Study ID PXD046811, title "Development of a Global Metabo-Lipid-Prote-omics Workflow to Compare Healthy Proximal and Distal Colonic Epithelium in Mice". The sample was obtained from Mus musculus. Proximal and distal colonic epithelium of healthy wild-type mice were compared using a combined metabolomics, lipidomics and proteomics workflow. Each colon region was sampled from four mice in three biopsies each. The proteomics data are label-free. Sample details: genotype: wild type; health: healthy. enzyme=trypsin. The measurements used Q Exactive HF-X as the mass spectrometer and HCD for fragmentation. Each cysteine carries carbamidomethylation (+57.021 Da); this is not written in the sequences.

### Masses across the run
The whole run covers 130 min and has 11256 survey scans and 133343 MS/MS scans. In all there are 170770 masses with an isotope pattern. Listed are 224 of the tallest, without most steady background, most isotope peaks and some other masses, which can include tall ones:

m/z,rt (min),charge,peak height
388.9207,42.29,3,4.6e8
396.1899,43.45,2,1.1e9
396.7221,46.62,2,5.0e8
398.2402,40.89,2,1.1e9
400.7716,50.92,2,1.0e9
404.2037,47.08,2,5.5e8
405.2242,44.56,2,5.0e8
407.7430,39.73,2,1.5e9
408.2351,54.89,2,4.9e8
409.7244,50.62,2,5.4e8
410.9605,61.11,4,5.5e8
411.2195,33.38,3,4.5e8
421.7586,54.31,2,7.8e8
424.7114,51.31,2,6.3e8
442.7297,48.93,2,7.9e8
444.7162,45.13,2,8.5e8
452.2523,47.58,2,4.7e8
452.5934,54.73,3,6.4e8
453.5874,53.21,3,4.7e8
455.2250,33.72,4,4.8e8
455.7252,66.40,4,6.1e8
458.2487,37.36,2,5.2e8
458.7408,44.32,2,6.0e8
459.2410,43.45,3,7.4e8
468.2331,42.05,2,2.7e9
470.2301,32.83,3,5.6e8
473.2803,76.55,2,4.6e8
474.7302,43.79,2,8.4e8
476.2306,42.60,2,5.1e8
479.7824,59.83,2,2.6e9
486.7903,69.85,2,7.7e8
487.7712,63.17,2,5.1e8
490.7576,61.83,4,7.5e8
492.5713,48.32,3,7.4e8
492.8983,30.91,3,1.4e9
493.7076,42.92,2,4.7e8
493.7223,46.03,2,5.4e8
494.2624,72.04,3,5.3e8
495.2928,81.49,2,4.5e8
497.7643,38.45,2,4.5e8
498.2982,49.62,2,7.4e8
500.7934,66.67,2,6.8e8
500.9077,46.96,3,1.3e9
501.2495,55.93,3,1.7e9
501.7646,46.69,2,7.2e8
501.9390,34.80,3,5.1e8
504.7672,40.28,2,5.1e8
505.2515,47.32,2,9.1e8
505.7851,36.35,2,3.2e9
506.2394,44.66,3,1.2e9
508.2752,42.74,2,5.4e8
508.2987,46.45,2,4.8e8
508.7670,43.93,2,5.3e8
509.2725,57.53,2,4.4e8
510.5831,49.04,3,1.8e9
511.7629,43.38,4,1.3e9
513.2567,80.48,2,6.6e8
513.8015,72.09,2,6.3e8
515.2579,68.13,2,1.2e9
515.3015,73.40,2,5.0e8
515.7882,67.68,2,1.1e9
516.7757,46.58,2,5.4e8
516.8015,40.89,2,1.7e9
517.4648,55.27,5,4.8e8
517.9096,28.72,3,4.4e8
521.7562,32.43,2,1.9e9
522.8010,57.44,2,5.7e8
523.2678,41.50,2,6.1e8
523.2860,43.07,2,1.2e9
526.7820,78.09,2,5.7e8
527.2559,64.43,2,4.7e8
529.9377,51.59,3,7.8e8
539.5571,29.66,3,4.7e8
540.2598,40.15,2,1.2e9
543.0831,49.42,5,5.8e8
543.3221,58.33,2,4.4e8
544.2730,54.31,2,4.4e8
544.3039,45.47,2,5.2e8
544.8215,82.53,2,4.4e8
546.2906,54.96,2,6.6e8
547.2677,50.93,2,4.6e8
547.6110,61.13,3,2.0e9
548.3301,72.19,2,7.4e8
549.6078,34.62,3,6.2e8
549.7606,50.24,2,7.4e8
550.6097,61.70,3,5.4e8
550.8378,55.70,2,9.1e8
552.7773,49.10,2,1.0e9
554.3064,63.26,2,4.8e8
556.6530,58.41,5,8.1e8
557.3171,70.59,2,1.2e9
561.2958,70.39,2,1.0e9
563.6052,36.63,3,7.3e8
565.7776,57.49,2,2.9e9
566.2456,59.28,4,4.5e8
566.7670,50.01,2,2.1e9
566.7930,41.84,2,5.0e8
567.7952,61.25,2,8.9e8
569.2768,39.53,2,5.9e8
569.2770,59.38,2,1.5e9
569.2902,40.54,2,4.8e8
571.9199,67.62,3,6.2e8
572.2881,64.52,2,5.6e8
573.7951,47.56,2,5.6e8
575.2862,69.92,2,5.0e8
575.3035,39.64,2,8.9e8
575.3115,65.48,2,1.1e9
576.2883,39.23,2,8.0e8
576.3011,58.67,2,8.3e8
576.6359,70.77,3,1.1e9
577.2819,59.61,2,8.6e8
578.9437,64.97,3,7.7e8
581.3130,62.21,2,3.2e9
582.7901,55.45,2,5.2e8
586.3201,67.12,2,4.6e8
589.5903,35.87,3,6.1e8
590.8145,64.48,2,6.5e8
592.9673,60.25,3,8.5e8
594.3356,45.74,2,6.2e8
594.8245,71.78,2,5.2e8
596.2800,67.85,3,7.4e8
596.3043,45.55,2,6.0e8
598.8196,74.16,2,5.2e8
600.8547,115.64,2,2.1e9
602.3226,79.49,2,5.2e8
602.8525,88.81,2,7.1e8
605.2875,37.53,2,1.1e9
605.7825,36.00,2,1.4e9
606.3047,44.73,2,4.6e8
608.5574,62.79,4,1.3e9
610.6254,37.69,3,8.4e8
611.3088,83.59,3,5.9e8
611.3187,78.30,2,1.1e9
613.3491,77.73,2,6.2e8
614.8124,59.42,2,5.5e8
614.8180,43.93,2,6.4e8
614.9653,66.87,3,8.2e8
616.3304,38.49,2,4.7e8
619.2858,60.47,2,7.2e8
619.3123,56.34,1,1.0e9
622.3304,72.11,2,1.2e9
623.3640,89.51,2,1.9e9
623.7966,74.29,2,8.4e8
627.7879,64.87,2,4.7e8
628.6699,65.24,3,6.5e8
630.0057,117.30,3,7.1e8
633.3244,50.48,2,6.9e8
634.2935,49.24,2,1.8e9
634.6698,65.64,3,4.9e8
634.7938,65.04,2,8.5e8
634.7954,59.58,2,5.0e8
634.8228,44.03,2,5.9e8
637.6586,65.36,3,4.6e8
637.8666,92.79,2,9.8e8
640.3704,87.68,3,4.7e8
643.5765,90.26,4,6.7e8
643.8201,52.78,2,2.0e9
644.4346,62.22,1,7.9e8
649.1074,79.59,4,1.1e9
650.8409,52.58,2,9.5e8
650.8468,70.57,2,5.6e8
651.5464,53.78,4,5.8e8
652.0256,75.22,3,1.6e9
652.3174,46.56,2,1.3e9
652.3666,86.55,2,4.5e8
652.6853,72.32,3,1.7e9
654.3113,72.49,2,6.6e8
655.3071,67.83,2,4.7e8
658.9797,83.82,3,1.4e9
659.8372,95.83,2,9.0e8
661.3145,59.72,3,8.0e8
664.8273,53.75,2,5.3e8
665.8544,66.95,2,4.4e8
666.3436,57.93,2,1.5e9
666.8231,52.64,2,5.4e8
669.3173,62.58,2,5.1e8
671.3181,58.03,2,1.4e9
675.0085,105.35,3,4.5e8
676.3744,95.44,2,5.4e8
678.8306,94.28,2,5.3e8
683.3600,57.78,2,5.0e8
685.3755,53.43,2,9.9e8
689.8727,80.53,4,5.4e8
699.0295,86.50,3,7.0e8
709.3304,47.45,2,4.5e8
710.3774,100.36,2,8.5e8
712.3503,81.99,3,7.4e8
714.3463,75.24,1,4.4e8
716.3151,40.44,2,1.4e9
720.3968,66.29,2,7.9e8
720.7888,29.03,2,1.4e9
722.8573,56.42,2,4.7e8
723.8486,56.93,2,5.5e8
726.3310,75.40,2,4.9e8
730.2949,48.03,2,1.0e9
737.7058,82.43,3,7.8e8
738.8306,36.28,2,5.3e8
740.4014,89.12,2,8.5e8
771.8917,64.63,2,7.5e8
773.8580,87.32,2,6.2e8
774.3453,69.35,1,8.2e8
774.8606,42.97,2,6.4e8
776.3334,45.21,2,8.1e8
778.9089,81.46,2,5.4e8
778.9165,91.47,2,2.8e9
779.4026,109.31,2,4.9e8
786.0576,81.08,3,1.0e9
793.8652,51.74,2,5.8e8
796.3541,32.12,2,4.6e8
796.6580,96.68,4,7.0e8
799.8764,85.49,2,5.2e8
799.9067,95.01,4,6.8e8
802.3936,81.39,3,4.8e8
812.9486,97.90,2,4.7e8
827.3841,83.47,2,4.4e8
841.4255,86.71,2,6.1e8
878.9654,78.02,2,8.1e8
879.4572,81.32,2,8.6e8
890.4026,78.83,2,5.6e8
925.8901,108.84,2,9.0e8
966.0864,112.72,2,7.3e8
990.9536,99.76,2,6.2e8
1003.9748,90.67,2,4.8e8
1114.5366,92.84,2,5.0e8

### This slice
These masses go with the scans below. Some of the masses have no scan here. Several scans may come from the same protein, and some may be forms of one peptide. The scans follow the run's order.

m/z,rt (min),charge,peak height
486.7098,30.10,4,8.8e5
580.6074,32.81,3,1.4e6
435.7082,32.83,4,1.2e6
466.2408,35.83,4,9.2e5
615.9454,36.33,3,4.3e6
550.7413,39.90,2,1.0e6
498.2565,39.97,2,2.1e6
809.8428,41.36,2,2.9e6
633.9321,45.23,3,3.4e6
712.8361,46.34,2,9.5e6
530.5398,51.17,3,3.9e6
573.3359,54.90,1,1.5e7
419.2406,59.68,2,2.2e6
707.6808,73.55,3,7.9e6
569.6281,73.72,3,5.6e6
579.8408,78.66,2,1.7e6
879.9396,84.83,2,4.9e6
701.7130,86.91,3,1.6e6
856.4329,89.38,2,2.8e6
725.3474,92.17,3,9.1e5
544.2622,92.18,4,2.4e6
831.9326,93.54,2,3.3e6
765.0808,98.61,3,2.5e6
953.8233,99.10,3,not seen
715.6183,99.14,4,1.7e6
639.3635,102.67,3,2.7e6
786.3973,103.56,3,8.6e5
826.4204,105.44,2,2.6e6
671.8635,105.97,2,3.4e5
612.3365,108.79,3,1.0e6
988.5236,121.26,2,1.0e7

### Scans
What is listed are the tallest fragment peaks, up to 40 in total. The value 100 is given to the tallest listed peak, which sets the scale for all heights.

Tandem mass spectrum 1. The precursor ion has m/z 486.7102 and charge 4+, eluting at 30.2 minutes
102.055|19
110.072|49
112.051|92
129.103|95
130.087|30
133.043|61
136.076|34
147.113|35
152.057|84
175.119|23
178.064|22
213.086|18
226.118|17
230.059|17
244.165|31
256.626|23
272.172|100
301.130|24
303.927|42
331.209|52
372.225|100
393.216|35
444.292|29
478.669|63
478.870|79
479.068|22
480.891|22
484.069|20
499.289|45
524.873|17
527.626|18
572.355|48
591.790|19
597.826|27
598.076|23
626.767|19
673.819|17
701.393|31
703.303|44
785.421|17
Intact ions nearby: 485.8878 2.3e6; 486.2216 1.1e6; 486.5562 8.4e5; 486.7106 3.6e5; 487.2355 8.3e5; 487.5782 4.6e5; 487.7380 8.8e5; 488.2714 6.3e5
Proposed peptides:
- CCSSSPHRLDCPDPGAK, probability 0.60
- anything else, probability 0.40
Source protein: RAB6-interacting golgin (Gorab, Q8BRM2), if the peptide is right
Peak identities: 110.07 -> H immonium, 129.10 -> y1-18, 130.09 -> y1-17, 133.04 -> a1, 147.11 -> y1, 372.23 -> y4, 524.87 -> b13^3

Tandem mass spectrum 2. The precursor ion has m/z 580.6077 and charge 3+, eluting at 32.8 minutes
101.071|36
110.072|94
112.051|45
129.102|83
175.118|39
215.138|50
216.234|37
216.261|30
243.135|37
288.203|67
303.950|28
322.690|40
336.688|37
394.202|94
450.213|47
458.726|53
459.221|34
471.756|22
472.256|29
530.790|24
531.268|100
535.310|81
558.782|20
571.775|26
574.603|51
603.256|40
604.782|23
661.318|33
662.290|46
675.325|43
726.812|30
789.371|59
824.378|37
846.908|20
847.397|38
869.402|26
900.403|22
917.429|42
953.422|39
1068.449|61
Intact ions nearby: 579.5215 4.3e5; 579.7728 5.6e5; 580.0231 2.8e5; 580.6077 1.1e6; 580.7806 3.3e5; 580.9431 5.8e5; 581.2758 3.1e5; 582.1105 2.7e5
Proposed peptides:
- LRQHHDEYEDEIR, probability 0.99
Source protein: Carboxypeptidase D (Cpd, O89001)
Peak identities: 101.07 -> Q immonium, 110.07 -> H immonium, 175.12 -> y1, 215.14 -> internal-EI-28, 243.14 -> internal-EI, 288.20 -> y2, 336.69 -> b5^2, 394.20 -> b6^2, 450.21 -> b7-17^2, 458.73 -> b7^2, 535.31 -> b4, 574.60 -> precursor-18^3, 603.26 -> y9^2, 604.78 -> b9^2, 661.32 -> y5, 662.29 -> b10^2, 726.81 -> b11^2, 824.38 -> y6, 953.42 -> y7, 1068.45 -> y8

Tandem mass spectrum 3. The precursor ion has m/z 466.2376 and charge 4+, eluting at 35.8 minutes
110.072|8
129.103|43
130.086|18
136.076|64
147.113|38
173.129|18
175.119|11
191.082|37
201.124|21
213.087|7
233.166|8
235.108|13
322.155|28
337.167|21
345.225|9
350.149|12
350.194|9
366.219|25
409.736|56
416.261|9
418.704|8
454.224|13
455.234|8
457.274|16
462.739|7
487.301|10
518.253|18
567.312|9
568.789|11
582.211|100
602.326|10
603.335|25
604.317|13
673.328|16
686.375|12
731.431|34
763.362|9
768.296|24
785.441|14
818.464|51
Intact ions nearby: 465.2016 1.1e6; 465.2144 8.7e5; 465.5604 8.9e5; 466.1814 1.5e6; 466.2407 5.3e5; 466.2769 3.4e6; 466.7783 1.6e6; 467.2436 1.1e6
Proposed peptides:
- LREHGNEAQAGPDAALGR, probability 0.90
Source protein: a variant or close relative of 3'(2'),5'-bisphosphate nucleotidase 1 (Bpnt1, Q9Z0S1)
Peak identities: 110.07 -> H immonium, 175.12 -> y1, 345.23 -> y3, 350.19 -> y7^2, 416.26 -> y4, 418.70 -> b7^2, 454.22 -> b8^2, 487.30 -> y5, 518.25 -> b9^2, 602.33 -> y6
Probably co-isolated: LSKDELVK, 2+, precursor 466.28. Ions: 147.11 -> y1, 201.12 -> b2, 603.34 -> y5, 686.38 -> b6, 731.43 -> y6, 785.44 -> b7, 818.46 -> y7

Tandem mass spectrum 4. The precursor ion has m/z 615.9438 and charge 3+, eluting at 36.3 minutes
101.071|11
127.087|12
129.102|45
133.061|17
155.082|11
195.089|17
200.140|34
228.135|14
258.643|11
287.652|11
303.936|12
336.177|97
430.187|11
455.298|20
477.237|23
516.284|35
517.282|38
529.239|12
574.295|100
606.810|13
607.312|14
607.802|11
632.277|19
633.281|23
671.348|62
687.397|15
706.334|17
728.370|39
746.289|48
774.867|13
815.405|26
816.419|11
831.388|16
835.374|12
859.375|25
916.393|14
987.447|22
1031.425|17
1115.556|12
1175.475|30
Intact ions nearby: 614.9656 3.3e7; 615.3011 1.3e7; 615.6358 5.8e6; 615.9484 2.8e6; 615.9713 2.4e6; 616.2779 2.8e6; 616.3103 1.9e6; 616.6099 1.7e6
Proposed peptides:
- AREGDCGLGDSGPPGTSGR, probability 0.99
Source protein: Carboxypeptidase D (Cpd, O89001)
Peak identities: 127.09 -> internal-GP-28, 155.08 -> internal-GP, 228.14 -> internal-GLG, 287.65 -> y6^2, 336.18 -> y7^2, 430.19 -> b8^2, 477.24 -> y5, 529.24 -> b5, 574.30 -> y6, 671.35 -> y7, 728.37 -> y8, 746.29 -> b7, 815.41 -> y9, 859.38 -> b8, 916.39 -> b9, 987.45 -> y11, 1031.43 -> b10, 1175.48 -> b12

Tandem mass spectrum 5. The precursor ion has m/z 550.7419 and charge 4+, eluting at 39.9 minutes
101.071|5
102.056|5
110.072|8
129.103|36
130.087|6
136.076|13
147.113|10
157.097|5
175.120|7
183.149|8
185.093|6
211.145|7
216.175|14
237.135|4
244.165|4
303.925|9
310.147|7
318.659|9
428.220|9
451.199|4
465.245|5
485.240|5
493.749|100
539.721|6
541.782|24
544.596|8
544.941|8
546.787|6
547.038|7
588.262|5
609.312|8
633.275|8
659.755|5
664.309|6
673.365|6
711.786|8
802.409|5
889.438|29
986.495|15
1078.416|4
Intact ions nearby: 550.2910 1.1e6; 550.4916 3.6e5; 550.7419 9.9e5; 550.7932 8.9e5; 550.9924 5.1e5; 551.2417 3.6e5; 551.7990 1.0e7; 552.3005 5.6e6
Proposed peptides:
- GNKNSYLSQEACMQHCSGK isolated at M+1, probability 0.90
Source protein: Kunitz-type protease inhibitor 2 (Spint2, Q9WU03)
Peak identities: 101.07 -> Q immonium, 102.06 -> E immonium, 110.07 -> H immonium, 129.10 -> y1-18, 130.09 -> y1-17, 136.08 -> Y immonium, 147.11 -> y1, 451.20 -> y4, 539.72 -> y9^2, 588.26 -> y5, 659.76 -> y11-17^2, 664.31 -> b6, 711.79 -> y12^2, 1078.42 -> y9

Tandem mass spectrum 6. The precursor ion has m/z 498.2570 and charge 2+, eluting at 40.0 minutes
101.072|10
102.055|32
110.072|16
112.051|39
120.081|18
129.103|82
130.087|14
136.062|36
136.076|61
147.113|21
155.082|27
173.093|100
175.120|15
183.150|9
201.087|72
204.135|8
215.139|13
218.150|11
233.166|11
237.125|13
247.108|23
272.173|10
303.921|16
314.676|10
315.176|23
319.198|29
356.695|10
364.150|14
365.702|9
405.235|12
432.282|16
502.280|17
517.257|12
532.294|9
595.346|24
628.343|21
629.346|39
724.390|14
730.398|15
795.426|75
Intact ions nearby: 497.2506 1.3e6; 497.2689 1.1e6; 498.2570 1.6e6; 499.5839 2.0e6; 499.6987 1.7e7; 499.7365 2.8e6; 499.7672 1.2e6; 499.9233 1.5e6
Proposed peptides:
- AEAEYITAK, probability 0.99
Source protein: RAB6-interacting golgin (Gorab, Q8BRM2)
Peak identities: 102.06 -> E immonium, 129.10 -> y1-18, 130.09 -> y1-17, 136.08 -> Y immonium, 147.11 -> y1, 173.09 -> a2, 201.09 -> b2, 215.14 -> internal-IT, 218.15 -> y2, 319.20 -> y3, 364.15 -> internal-AEY, 432.28 -> y4, 595.35 -> y5, 724.39 -> y6, 795.43 -> y7

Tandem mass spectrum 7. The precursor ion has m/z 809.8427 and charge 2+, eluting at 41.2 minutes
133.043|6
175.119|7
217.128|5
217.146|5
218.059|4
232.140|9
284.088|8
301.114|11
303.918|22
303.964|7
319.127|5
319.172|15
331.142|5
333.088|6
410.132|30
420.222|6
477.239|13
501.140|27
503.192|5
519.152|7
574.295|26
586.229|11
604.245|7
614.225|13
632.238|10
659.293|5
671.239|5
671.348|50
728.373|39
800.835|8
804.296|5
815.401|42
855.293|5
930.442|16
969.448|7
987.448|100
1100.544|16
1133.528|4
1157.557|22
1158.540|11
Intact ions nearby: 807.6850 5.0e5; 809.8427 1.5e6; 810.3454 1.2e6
Relative to scan 4, the neutral mass is about 227.14 Da lighter. The peaks in common include scan 4's y5, y6, y7, y8, y9 and y11. Shifted by that mass: that scan's b7 to 519.15 (b5 here), b8 to 632.24 (b6 here), b10 to 804.30 (b8 here).
Proposed peptides:
- EGDCGLGDSGPPGTSGR, probability 0.99
Source protein: Carboxypeptidase D (Cpd, O89001)
Peak identities: 133.04 -> C(cam) immonium, 175.12 -> y1, 218.06 -> internal-CG, 232.14 -> y2, 284.09 -> b3-18, 319.17 -> y3, 331.14 -> internal-CGL, 333.09 -> internal-GDC, 420.22 -> y4, 477.24 -> y5, 501.14 -> b5-18, 519.15 -> b5, 574.30 -> y6, 604.25 -> a6, 614.23 -> b6-18, 632.24 -> b6, 659.29 -> y14^2, 671.24 -> b7-18, 671.35 -> y7, 728.37 -> y8, 800.84 -> precursor-18^2, 804.30 -> b8, 815.40 -> y9, 930.44 -> y10, 969.45 -> y11-18, 987.45 -> y11, 1100.54 -> y12, 1157.56 -> y13

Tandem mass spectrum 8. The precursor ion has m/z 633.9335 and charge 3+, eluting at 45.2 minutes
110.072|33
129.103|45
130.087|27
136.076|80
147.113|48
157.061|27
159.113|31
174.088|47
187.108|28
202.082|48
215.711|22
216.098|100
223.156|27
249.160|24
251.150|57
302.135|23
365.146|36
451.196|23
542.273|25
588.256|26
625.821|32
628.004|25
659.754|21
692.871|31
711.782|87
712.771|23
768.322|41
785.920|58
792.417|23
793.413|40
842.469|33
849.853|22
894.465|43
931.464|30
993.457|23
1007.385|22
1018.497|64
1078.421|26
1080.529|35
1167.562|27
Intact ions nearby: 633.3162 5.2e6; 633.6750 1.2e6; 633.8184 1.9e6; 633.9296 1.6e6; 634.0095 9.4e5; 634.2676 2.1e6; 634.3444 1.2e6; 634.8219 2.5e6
Proposed peptides:
- NSYLSQEACMQHCSGK, probability 0.99
Source protein: Kunitz-type protease inhibitor 2 (Spint2, Q9WU03)
Peak identities: 110.07 -> H immonium, 129.10 -> y1-18, 130.09 -> y1-17, 136.08 -> Y immonium, 147.11 -> y1, 174.09 -> a2, 187.11 -> y2-17, 202.08 -> b2, 216.10 -> internal-SQ, 365.15 -> b3, 451.20 -> y4, 588.26 -> y5, 659.75 -> y11-17^2, 711.78 -> y12^2, 768.32 -> y13^2, 849.85 -> y14^2, 1007.39 -> y8, 1078.42 -> y9

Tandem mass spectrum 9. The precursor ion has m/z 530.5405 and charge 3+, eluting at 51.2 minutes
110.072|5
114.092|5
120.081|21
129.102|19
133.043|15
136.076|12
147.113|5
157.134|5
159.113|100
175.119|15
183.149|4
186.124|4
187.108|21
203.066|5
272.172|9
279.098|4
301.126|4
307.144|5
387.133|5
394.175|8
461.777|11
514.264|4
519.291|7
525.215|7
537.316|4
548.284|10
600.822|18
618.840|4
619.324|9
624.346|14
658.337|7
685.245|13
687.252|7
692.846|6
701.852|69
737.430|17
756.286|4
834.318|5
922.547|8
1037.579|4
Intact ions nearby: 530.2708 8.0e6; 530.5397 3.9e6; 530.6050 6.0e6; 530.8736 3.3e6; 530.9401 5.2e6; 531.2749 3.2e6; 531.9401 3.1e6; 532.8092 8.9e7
Proposed peptides:
- YHPECFACMSCK, probability 0.99
Source protein: LIM domain kinase 2 (Limk2, O54785)
Peak identities: 110.07 -> H immonium, 120.08 -> F immonium, 129.10 -> y1-18, 133.04 -> C(cam) immonium, 136.08 -> Y immonium, 147.11 -> y1, 301.13 -> b2, 307.14 -> y2, 394.18 -> y3, 525.22 -> y4, 685.25 -> y5, 687.25 -> b5, 756.29 -> y6, 834.32 -> b6

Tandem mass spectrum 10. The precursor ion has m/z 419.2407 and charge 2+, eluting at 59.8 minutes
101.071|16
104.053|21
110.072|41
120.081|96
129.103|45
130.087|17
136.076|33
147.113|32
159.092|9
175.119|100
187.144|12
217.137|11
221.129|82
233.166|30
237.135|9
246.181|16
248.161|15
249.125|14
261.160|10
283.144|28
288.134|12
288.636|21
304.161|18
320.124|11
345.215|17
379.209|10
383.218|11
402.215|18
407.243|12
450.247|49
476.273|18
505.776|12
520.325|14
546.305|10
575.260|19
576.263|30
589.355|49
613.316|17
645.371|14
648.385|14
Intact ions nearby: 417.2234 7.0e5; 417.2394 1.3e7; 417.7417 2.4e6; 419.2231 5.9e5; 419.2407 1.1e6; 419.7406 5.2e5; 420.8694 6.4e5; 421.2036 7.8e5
Proposed peptides:
- TFLTEVK, probability 0.95
Source protein: LIM domain kinase 2 (Limk2, O54785)
Peak identities: 120.08 -> F immonium, 129.10 -> y1-18, 130.09 -> y1-17, 147.11 -> y1, 221.13 -> a2, 246.18 -> y2, 249.13 -> b2, 476.27 -> y4, 589.36 -> y5

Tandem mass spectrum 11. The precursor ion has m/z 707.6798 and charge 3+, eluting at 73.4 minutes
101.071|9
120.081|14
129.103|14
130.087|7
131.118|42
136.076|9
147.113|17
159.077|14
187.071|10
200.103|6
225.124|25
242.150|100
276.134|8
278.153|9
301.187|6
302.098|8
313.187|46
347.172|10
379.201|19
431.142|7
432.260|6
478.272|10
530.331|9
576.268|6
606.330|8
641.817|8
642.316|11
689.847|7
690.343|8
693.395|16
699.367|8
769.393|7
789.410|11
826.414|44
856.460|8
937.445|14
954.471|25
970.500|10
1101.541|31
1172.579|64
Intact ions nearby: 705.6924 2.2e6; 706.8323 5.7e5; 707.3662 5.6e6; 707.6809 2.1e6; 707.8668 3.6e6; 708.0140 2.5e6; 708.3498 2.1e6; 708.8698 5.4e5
Proposed peptides:
- DADEIHKDVQNYYGNVLK, probability 0.99
Source protein: Arsenite methyltransferase (As3mt, Q91WU5)
Peak identities: 101.07 -> Q immonium, 129.10 -> y1-18, 130.09 -> y1-17, 136.08 -> Y immonium, 147.11 -> y1, 159.08 -> a2, 187.07 -> b2, 302.10 -> b3, 431.14 -> b4, 530.33 -> y5, 576.27 -> b10^2, 693.40 -> y6, 789.41 -> y13^2, 856.46 -> y7, 970.50 -> y8
Probably co-isolated: LQAFQGYQVTMK, 2+, precursor 707.37. Ions: 242.15 -> b2, 278.15 -> y2, 313.19 -> b3, 379.20 -> y3, 478.27 -> y4, 606.33 -> y5, 769.39 -> y6, 826.41 -> y7, 954.47 -> y8, 1101.54 -> y9, 1172.58 -> y10

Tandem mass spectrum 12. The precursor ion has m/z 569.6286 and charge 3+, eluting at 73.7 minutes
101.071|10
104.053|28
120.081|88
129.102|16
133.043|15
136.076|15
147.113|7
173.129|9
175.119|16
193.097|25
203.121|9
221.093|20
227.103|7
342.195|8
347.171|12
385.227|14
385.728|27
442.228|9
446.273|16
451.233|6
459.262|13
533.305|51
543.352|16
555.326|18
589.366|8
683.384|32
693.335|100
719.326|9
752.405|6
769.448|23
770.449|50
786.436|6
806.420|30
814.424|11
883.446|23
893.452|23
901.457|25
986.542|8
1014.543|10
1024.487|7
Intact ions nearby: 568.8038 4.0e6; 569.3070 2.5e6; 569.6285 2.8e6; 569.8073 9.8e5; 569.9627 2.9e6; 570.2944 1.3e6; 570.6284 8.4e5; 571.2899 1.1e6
Proposed peptides:
- ADRLVQMSICSSLAR, probability 0.99
Source protein: 3'(2'),5'-bisphosphate nucleotidase 1 (Bpnt1, Q9Z0S1)
Peak identities: 101.07 -> Q immonium, 104.05 -> M immonium, 133.04 -> C(cam) immonium, 175.12 -> y1, 342.20 -> b6^2, 347.17 -> y6^2, 442.23 -> b8-18^2, 446.27 -> y4, 451.23 -> b8^2, 533.31 -> y5, 555.33 -> b5, 683.38 -> b6, 693.34 -> y6, 806.42 -> y7, 814.42 -> b7, 883.45 -> b8-18, 893.45 -> y8, 901.46 -> b8, 986.54 -> a9, 1014.54 -> b9, 1024.49 -> y9

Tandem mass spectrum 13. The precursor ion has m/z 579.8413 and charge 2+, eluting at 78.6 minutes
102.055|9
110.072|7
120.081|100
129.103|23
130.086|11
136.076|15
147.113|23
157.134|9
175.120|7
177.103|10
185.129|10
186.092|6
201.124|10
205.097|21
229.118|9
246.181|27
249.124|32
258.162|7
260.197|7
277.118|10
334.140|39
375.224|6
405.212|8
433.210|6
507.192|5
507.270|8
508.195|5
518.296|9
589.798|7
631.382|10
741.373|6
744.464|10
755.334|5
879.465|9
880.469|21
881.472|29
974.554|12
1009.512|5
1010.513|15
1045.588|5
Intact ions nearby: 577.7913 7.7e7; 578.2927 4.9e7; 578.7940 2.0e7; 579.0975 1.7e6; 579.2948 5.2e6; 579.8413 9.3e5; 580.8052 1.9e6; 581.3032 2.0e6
Proposed peptides:
- IATELLLTER, probability 0.90
Source protein: FYVE, RhoGEF and PH domain-containing protein 4 (Fgd4, Q91ZT5)
Peak identities: 102.06 -> E immonium, 157.13 -> a2, 175.12 -> y1, 185.13 -> b2, 405.21 -> y3, 518.30 -> y4, 631.38 -> y5, 744.46 -> y6, 974.55 -> y8, 1045.59 -> y9

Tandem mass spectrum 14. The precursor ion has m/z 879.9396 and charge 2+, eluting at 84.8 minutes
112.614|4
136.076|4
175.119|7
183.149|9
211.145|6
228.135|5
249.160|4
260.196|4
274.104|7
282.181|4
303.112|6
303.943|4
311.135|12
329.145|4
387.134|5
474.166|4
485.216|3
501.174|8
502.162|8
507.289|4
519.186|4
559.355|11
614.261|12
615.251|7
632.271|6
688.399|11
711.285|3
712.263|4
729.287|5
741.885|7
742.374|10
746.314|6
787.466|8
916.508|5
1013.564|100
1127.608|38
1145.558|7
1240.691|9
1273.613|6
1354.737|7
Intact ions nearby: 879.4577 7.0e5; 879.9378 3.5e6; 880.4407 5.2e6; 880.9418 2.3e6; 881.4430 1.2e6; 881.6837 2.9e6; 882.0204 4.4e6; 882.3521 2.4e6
Proposed peptides:
- ESGMNLNPEVEGTLIR, probability 0.99
Source protein: Ribosome-recycling factor, mitochondrial (Mrrf, Q9D6S7)
Peak identities: 175.12 -> y1, 228.14 -> internal-NL, 274.10 -> b3, 303.11 -> internal-GMN, 387.13 -> b4-18, 501.17 -> b5-18, 502.16 -> b5-17, 507.29 -> y9^2, 519.19 -> b5, 559.36 -> y5, 614.26 -> b6-18, 632.27 -> b6, 688.40 -> y6, 729.29 -> b7-17, 746.31 -> b7, 787.47 -> y7, 916.51 -> y8, 1013.56 -> y9, 1127.61 -> y10, 1240.69 -> y11, 1354.74 -> y12

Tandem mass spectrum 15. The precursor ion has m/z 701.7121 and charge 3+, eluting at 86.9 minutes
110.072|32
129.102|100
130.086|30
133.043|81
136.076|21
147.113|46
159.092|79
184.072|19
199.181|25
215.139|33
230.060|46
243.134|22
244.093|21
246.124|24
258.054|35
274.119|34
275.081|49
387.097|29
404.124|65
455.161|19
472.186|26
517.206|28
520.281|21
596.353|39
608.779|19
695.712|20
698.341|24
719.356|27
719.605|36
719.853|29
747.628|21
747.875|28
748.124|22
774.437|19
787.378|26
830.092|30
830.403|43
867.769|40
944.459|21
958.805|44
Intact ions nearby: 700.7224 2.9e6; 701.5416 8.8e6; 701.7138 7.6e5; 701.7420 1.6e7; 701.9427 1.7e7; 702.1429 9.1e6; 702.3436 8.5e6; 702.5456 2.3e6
Proposed peptides:
- QTSQTLQLLIEHDPVPQR, probability 0.60
- anything else, probability 0.40
Source protein: LIM domain kinase 2 (Limk2, O54785), if the peptide is right
Peak identities: 110.07 -> H immonium, 596.35 -> y5, 695.71 -> precursor-18^3

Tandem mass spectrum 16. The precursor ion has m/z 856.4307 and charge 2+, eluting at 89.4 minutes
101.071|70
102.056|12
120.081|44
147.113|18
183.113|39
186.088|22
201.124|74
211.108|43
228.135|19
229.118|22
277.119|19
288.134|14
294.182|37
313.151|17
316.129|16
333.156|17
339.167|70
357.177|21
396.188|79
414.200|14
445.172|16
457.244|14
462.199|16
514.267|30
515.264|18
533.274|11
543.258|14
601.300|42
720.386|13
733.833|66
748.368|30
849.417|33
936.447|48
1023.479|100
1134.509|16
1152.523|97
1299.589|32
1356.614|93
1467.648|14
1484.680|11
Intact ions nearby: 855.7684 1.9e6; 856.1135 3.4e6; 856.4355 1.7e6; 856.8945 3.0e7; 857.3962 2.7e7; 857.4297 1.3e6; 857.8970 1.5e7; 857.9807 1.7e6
Proposed peptides:
- VAVGPNTVMSFYN(deam)GVR, probability 0.25
- VAVGPN(deam)TVMSFYNGVR, probability 0.10
- anything else, probability 0.65
The doubt is over which residue is modified.
Source protein: Histone-lysine N-methyltransferase SETD7 (Setd7, Q8VHL1), if the peptide is right
Peak identities, assuming the first: 120.08 -> F immonium

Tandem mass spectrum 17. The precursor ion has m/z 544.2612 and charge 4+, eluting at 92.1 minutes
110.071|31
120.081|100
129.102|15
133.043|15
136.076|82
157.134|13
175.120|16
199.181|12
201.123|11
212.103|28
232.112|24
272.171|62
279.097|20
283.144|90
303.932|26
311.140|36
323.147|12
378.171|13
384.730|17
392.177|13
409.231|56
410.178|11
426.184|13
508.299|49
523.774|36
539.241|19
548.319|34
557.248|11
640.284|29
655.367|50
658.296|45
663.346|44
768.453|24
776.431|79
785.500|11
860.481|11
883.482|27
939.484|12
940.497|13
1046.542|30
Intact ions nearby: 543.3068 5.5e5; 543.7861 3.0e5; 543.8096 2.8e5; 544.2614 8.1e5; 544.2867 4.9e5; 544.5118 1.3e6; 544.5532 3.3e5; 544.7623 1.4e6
Proposed peptides:
- ANHSFTPNCVYDLFVHPR, probability 0.99
Source protein: Histone-lysine N-methyltransferase SETD7 (Setd7, Q8VHL1)
Peak identities: 110.07 -> H immonium, 120.08 -> F immonium, 133.04 -> C(cam) immonium, 136.08 -> Y immonium, 175.12 -> y1, 212.10 -> internal-PN, 272.17 -> y2, 279.10 -> internal-YD, 323.15 -> b3, 384.73 -> y6^2, 409.23 -> y3, 410.18 -> b4, 508.30 -> y4, 523.77 -> y8^2, 539.24 -> b5-18, 557.25 -> b5, 640.28 -> b6-18, 655.37 -> y5, 658.30 -> b6, 768.45 -> y6, 883.48 -> y7, 1046.54 -> y8

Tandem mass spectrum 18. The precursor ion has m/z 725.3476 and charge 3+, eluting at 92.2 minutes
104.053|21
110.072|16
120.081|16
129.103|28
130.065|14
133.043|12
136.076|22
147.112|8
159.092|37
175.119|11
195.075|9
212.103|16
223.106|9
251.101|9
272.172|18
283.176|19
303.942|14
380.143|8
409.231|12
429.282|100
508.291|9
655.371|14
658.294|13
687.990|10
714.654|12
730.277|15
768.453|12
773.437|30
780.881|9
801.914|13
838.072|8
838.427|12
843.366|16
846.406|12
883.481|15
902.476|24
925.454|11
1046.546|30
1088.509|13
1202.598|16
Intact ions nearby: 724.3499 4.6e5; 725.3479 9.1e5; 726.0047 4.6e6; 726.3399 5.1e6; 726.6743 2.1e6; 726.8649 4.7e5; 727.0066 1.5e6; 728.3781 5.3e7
The same neutral mass as scan 17, in a different charge state and at about the same time. Shared peaks include scan 17's b6, y1, y2, y3, y5, y6, y7 and y8.
Proposed peptides:
- ANHSFTPNCVYDLFVHPR, probability 0.99
Source protein: Histone-lysine N-methyltransferase SETD7 (Setd7, Q8VHL1)
Peak identities: 110.07 -> H immonium, 120.08 -> F immonium, 133.04 -> C(cam) immonium, 136.08 -> Y immonium, 175.12 -> y1, 272.17 -> y2, 409.23 -> y3, 655.37 -> y5, 658.29 -> b6, 768.45 -> y6, 883.48 -> y7, 1046.55 -> y8

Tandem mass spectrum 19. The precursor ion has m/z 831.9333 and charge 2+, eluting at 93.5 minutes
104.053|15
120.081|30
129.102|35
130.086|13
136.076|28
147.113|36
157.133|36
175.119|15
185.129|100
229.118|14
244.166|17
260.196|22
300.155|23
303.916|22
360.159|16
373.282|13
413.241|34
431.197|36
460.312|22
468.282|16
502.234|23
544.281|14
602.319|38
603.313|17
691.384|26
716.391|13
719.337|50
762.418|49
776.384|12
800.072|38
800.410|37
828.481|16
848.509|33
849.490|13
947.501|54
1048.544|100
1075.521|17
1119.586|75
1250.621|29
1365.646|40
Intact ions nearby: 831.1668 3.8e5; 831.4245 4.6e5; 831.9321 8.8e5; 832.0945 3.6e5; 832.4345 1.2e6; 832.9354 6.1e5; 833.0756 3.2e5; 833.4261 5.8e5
Proposed peptides:
- LALDMATNAACASLLK, probability 0.99
Source protein: Osteoclast-stimulating factor 1 (Ostf1, Q62422)
Peak identities: 104.05 -> M immonium, 129.10 -> y1-18, 130.09 -> y1-17, 147.11 -> y1, 157.13 -> a2, 185.13 -> b2, 229.12 -> internal-LD, 260.20 -> y2, 300.16 -> internal-ALD, 360.16 -> internal-LDM, 373.28 -> y3, 413.24 -> b4, 431.20 -> internal-ALDM, 460.31 -> y4, 544.28 -> b5, 691.38 -> y6, 762.42 -> y7, 947.50 -> y9, 1048.54 -> y10, 1119.59 -> y11, 1250.62 -> y12, 1365.65 -> y13

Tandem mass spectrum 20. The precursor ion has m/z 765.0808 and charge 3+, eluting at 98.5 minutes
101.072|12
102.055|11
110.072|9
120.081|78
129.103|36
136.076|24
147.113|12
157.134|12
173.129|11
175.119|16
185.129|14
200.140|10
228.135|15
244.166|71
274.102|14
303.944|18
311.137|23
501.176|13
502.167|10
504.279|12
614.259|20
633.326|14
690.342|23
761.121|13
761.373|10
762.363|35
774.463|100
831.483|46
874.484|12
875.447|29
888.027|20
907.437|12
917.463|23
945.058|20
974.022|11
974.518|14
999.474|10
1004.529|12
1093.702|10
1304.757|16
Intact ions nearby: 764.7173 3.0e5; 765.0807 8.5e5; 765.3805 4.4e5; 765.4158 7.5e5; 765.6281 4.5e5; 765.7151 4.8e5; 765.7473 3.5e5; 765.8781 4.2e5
Compared with scan 14, this peptide measures about 534.36 Da heavier. The peaks in common include scan 14's b3. Moved by the same mass, divided by the ion's charge: scan 14's y5 to 1093.70 (y10 here), y9^2 to 774.46 (y14^2 here).
Proposed peptides:
- ESGMNLNPEVEGTLIRVPIPK, probability 0.90
Source protein: Ribosome-recycling factor, mitochondrial (Mrrf, Q9D6S7)
Peak identities: 102.06 -> a1, 129.10 -> y1-18, 147.11 -> y1, 244.17 -> y2, 274.10 -> b3, 501.18 -> b5-18, 614.26 -> b6-18, 774.46 -> y14^2, 831.48 -> y15^2, 888.03 -> y16^2, 1093.70 -> y10
Probably co-isolated: VFDKYMTISGFQIEETIDR, 3+, precursor 764.71. Ions: 175.12 -> y1, 504.28 -> y4, 633.33 -> y5, 762.36 -> y6, 875.45 -> y7

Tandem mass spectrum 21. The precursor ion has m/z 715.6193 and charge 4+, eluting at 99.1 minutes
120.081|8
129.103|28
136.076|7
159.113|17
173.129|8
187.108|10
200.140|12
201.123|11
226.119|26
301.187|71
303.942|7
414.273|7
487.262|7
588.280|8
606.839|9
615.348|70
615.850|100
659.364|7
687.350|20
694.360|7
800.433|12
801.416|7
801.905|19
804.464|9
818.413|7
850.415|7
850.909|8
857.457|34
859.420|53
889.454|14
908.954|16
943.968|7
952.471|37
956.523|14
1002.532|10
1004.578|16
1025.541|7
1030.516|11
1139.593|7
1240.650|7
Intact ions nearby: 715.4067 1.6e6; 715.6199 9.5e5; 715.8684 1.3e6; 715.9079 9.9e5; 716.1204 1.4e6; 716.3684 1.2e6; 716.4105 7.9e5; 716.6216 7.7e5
Proposed peptides:
- KLGCEVLGVSVDSQFTHLAW(diox)INTPR, probability 0.85
- anything else, probability 0.15
Source protein: Peroxiredoxin-2 (Prdx2, Q61171)
Peak identities: 120.08 -> F immonium, 159.11 -> internal-VS-28, 187.11 -> internal-VS, 487.26 -> y4, 588.28 -> b5, 687.35 -> b6, 694.36 -> y11^2, 800.43 -> b7, 801.91 -> y13^2, 818.41 -> y6, 850.42 -> y14-18^2, 850.91 -> y14-17^2, 857.46 -> b8, 859.42 -> y14^2, 889.45 -> y7, 908.95 -> y15^2, 952.47 -> y16^2, 956.52 -> b9, 1002.53 -> y8, 1025.54 -> b10-18, 1030.52 -> y18^2, 1139.59 -> y9, 1240.65 -> y10

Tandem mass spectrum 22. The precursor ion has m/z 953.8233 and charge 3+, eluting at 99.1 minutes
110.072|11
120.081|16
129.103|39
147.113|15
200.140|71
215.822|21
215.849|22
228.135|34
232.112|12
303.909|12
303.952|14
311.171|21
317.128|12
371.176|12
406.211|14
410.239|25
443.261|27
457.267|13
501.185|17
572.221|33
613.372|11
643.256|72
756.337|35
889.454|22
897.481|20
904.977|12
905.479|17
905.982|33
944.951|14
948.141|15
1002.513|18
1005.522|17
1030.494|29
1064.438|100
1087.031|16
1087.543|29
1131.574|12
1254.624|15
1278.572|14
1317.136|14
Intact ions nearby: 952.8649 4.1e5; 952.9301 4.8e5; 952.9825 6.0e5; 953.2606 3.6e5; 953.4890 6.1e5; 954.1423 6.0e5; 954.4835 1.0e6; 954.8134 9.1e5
Proposed peptides:
- KLGCEVLGVSVDSQFTHLAW(diox)INTPR, probability 0.35
- LNSLLSVPEKCPEQGGMIWKISEDK isolated at M+1, probability 0.15
- anything else, probability 0.50
More than one sequence is compatible with the scan.
Source protein: Peroxiredoxin-2 (Prdx2, Q61171), if the peptide is right
Peak identities, assuming the first: 110.07 -> H immonium, 120.08 -> F immonium, 889.45 -> y7, 948.14 -> precursor-17^3, 1030.49 -> y18^2

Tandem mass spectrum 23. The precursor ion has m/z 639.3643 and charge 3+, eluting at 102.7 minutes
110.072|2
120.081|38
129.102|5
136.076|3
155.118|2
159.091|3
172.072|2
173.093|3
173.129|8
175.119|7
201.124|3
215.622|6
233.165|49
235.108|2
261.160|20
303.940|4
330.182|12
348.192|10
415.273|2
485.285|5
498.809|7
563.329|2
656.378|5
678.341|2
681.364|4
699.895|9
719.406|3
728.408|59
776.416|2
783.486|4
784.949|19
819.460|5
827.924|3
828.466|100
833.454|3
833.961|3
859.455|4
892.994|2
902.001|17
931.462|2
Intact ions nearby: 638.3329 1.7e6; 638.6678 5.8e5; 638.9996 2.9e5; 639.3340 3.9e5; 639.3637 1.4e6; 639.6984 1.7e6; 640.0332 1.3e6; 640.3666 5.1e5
Proposed peptides:
- LFSIGSSVEGRPLWVLR, probability 0.99
Source protein: Carboxypeptidase D (Cpd, O89001)
Peak identities: 120.08 -> F immonium, 159.09 -> W immonium, 173.13 -> internal-SI-28, 175.12 -> y1, 201.12 -> internal-SI, 233.17 -> a2, 235.11 -> internal-FS, 261.16 -> b2, 330.18 -> b3-18, 348.19 -> b3, 498.81 -> y8^2, 563.33 -> y9^2, 656.38 -> y11^2, 699.90 -> y12^2, 719.41 -> y13-18^2, 728.41 -> y13^2, 783.49 -> y6, 784.95 -> y14^2, 819.46 -> y15-18^2, 828.47 -> y15^2, 892.99 -> y16-18^2, 902.00 -> y16^2

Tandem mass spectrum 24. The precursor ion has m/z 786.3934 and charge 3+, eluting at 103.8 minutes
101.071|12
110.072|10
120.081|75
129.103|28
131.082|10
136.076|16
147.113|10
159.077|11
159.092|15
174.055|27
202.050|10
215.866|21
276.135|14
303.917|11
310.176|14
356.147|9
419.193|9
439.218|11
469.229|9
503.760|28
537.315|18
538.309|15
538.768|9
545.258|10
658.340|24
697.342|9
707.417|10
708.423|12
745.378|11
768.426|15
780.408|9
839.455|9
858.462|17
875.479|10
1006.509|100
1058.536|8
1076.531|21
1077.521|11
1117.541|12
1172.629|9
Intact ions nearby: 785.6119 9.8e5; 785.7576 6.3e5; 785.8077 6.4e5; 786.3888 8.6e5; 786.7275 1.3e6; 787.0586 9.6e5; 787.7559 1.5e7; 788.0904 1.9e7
Proposed peptides:
- SAEKEISLW(diox)FQPEELVEYK, probability 0.90
Source protein: Nucleoside diphosphate kinase A (Nme1, P15532)
Peak identities: 101.07 -> Q immonium, 120.08 -> F immonium, 129.10 -> y1-18, 131.08 -> a2, 136.08 -> Y immonium, 147.11 -> y1, 159.08 -> b2, 159.09 -> W immonium, 276.14 -> internal-FQ, 310.18 -> y2, 356.15 -> internal-PEE, 419.19 -> internal-SLW(diox), 439.22 -> y3, 469.23 -> internal-PEEL, 503.76 -> y8^2, 538.77 -> b9^2, 545.26 -> b5, 658.34 -> b6, 697.34 -> internal-PEELVE, 745.38 -> b7, 780.41 -> y6, 858.46 -> b8, 1006.51 -> y8, 1058.54 -> b9-18, 1076.53 -> b9, 1117.54 -> y9-17

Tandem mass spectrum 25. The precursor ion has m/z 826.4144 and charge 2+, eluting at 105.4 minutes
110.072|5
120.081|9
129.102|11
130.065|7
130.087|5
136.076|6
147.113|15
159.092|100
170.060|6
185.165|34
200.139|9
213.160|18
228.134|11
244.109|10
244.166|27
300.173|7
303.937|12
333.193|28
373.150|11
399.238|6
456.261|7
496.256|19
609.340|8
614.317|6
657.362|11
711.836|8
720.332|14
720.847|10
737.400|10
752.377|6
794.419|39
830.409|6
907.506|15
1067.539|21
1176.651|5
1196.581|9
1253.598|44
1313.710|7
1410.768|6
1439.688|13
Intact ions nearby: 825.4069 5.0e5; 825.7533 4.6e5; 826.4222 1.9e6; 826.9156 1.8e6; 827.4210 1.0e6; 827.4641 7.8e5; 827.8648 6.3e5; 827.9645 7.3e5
Proposed peptides:
- VLWGECLGGALYWK, probability 0.90
Source protein: Arsenite methyltransferase (As3mt, Q91WU5)
Peak identities: 129.10 -> y1-18, 130.09 -> y1-17, 136.08 -> Y immonium, 147.11 -> y1, 159.09 -> W immonium, 185.17 -> a2, 213.16 -> b2, 228.13 -> internal-LGG, 244.11 -> internal-WG, 300.17 -> internal-LW, 333.19 -> y2, 373.15 -> internal-WGE, 399.24 -> b3, 456.26 -> b4, 496.26 -> y3, 609.34 -> y4, 711.84 -> y12-17^2, 737.40 -> y6, 794.42 -> y7, 907.51 -> y8, 1067.54 -> y9, 1196.58 -> y10, 1253.60 -> y11, 1439.69 -> y12

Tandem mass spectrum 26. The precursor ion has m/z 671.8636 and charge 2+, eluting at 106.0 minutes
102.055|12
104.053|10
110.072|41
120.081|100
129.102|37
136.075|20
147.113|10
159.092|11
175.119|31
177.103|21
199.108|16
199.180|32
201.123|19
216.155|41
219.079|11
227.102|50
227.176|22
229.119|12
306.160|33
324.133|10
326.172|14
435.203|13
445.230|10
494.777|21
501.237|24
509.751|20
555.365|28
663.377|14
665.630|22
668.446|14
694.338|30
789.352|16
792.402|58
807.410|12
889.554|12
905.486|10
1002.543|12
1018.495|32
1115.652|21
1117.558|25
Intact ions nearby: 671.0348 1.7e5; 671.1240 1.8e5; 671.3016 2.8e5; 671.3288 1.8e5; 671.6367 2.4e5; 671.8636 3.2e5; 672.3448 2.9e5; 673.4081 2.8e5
Proposed peptides:
- DAHELILDFIR isolated at M+1, probability 0.40
- SMGSTPGGLILPGR, probability 0.15
- anything else, probability 0.45
More than one sequence is compatible with the scan.
Source protein: Protein spire homolog 2 (Spire2, Q8K1S6), if the peptide is right
Peak identities, assuming the first: 102.06 -> E immonium, 110.07 -> H immonium, 120.08 -> F immonium, 175.12 -> y1, 324.13 -> b3, 445.23 -> b8-18^2, 663.38 -> y5, 889.55 -> y7

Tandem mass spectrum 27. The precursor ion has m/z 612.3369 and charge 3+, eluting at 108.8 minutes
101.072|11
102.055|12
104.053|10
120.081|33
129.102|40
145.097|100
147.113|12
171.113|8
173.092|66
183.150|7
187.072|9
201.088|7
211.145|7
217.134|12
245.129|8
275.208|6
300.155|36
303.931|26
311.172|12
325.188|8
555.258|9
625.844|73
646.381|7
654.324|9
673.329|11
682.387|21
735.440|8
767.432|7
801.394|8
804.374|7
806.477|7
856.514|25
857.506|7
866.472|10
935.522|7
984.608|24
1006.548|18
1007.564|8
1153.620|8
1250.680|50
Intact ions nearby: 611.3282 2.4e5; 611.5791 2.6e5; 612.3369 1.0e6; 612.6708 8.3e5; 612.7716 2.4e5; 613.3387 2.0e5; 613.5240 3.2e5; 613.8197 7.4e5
Proposed peptides:
- TAEGLLPFAEAEAFLKK, probability 0.99
Source protein: MAP7 domain-containing protein 1 (Map7d1, A2AJI0)
Peak identities: 102.06 -> E immonium, 120.08 -> F immonium, 129.10 -> y1-18, 145.10 -> a2, 147.11 -> y1, 171.11 -> internal-GL, 173.09 -> b2, 183.15 -> internal-LP-28, 187.07 -> internal-EG, 201.09 -> internal-AE, 211.15 -> internal-LP, 217.13 -> internal-PF-28, 245.13 -> internal-PF, 275.21 -> y2, 300.16 -> internal-EGL, 625.84 -> y11^2, 735.44 -> y6, 767.43 -> y14^2, 806.48 -> y7, 935.52 -> y8, 1153.62 -> y10, 1250.68 -> y11

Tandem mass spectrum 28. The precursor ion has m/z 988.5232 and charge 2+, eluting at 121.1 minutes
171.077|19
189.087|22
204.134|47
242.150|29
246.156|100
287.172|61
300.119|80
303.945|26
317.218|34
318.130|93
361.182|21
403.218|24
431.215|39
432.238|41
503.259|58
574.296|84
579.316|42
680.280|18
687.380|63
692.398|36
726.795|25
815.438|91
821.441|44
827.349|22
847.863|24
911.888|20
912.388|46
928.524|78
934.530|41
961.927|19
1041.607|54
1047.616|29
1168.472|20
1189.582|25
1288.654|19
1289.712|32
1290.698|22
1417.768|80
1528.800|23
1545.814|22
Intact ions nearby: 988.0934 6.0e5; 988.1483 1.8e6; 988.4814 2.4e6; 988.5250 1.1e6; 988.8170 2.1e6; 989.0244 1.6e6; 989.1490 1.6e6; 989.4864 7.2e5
Proposed peptides:
- TSEIQGANQLLELFDLGK, probability 0.99
Source protein: Magnesium-dependent phosphatase 1 (Mdp1, Q9D967)
Peak identities: 171.08 -> b2-18, 189.09 -> b2, 204.13 -> y2, 242.15 -> internal-IQ, 300.12 -> b3-18, 317.22 -> y3, 318.13 -> b3, 403.22 -> a4, 431.22 -> b4, 579.32 -> y5, 692.40 -> y6, 821.44 -> y7, 934.53 -> y8, 1047.62 -> y9, 1289.71 -> y11, 1417.77 -> y13, 1528.80 -> y14-17

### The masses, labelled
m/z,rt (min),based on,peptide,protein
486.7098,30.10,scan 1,CCSSSPHRLDCPDPGAK (uncertain),"Gorab, if the peptide is right"
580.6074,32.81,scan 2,LRQHHDEYEDEIR,Cpd
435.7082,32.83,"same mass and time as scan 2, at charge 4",LRQHHDEYEDEIR,Cpd
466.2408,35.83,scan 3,LREHGNEAQAGPDAALGR,a variant or close relative of Bpnt1
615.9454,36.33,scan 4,AREGDCGLGDSGPPGTSGR,Cpd
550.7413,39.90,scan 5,GNKNSYLSQEACMQHCSGK isolated at M+1,Spint2
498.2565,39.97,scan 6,AEAEYITAK,Gorab
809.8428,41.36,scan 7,EGDCGLGDSGPPGTSGR,Cpd
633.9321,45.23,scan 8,NSYLSQEACMQHCSGK,Spint2
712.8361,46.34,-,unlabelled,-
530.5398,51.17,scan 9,YHPECFACMSCK,Limk2
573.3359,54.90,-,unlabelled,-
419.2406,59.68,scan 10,TFLTEVK,Limk2
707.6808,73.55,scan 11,DADEIHKDVQNYYGNVLK,As3mt
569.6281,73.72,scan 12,ADRLVQMSICSSLAR,Bpnt1
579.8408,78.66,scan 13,IATELLLTER,Fgd4
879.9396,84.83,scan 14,ESGMNLNPEVEGTLIR,Mrrf
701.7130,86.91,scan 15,QTSQTLQLLIEHDPVPQR (uncertain),"Limk2, if the peptide is right"
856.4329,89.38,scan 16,VAVGPNTVMSFYN(deam)GVR (only a guess),"Setd7, if the peptide is right"
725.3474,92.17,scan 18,ANHSFTPNCVYDLFVHPR,Setd7
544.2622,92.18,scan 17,ANHSFTPNCVYDLFVHPR,Setd7
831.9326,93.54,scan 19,LALDMATNAACASLLK,Ostf1
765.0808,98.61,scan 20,ESGMNLNPEVEGTLIRVPIPK,Mrrf
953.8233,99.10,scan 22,KLGCEVLGVSVDSQFTHLAW(diox)INTPR (only a guess),"Prdx2, if the peptide is right"
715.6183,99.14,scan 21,KLGCEVLGVSVDSQFTHLAW(diox)INTPR,Prdx2
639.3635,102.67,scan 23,LFSIGSSVEGRPLWVLR,Cpd
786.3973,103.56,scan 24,SAEKEISLW(diox)FQPEELVEYK,Nme1
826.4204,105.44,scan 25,VLWGECLGGALYWK,As3mt
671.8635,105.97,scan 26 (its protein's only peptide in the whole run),DAHELILDFIR isolated at M+1 (only a guess),"Spire2, if the peptide is right (rests on one peptide)"
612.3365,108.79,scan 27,TAEGLLPFAEAEAFLKK,Map7d1
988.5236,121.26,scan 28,TSEIQGANQLLELFDLGK,Mdp1

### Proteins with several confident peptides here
- Scans 2, 4, 7 and 23: 4 peptides of Carboxypeptidase D (Cpd, O89001). These scans cover residues 87-103, 189-207 and 1334-1346 of its 1377 residues.
- Scans 3 and 12: 2 peptides of 3'(2'),5'-bisphosphate nucleotidase 1 (Bpnt1, Q9Z0S1) or of its close relatives.
- Scans 5 and 8: 2 peptides of Kunitz-type protease inhibitor 2 (Spint2, Q9WU03). These scans cover residues 168-186 of its 252 residues.
- Scans 9 and 10: 2 peptides of LIM domain kinase 2 (Limk2, O54785). These scans cover residues 91-102 and 372-378 of its 638 residues. Scan 15 may belong here too.
- Scans 11 and 25: 2 peptides of Arsenite methyltransferase (As3mt, Q91WU5). These scans cover residues 6-23 and 202-215 of its 376 residues.
- Scans 14 and 20: 2 peptides of Ribosome-recycling factor, mitochondrial (Mrrf, Q9D6S7). These scans cover residues 164-184 of its 262 residues.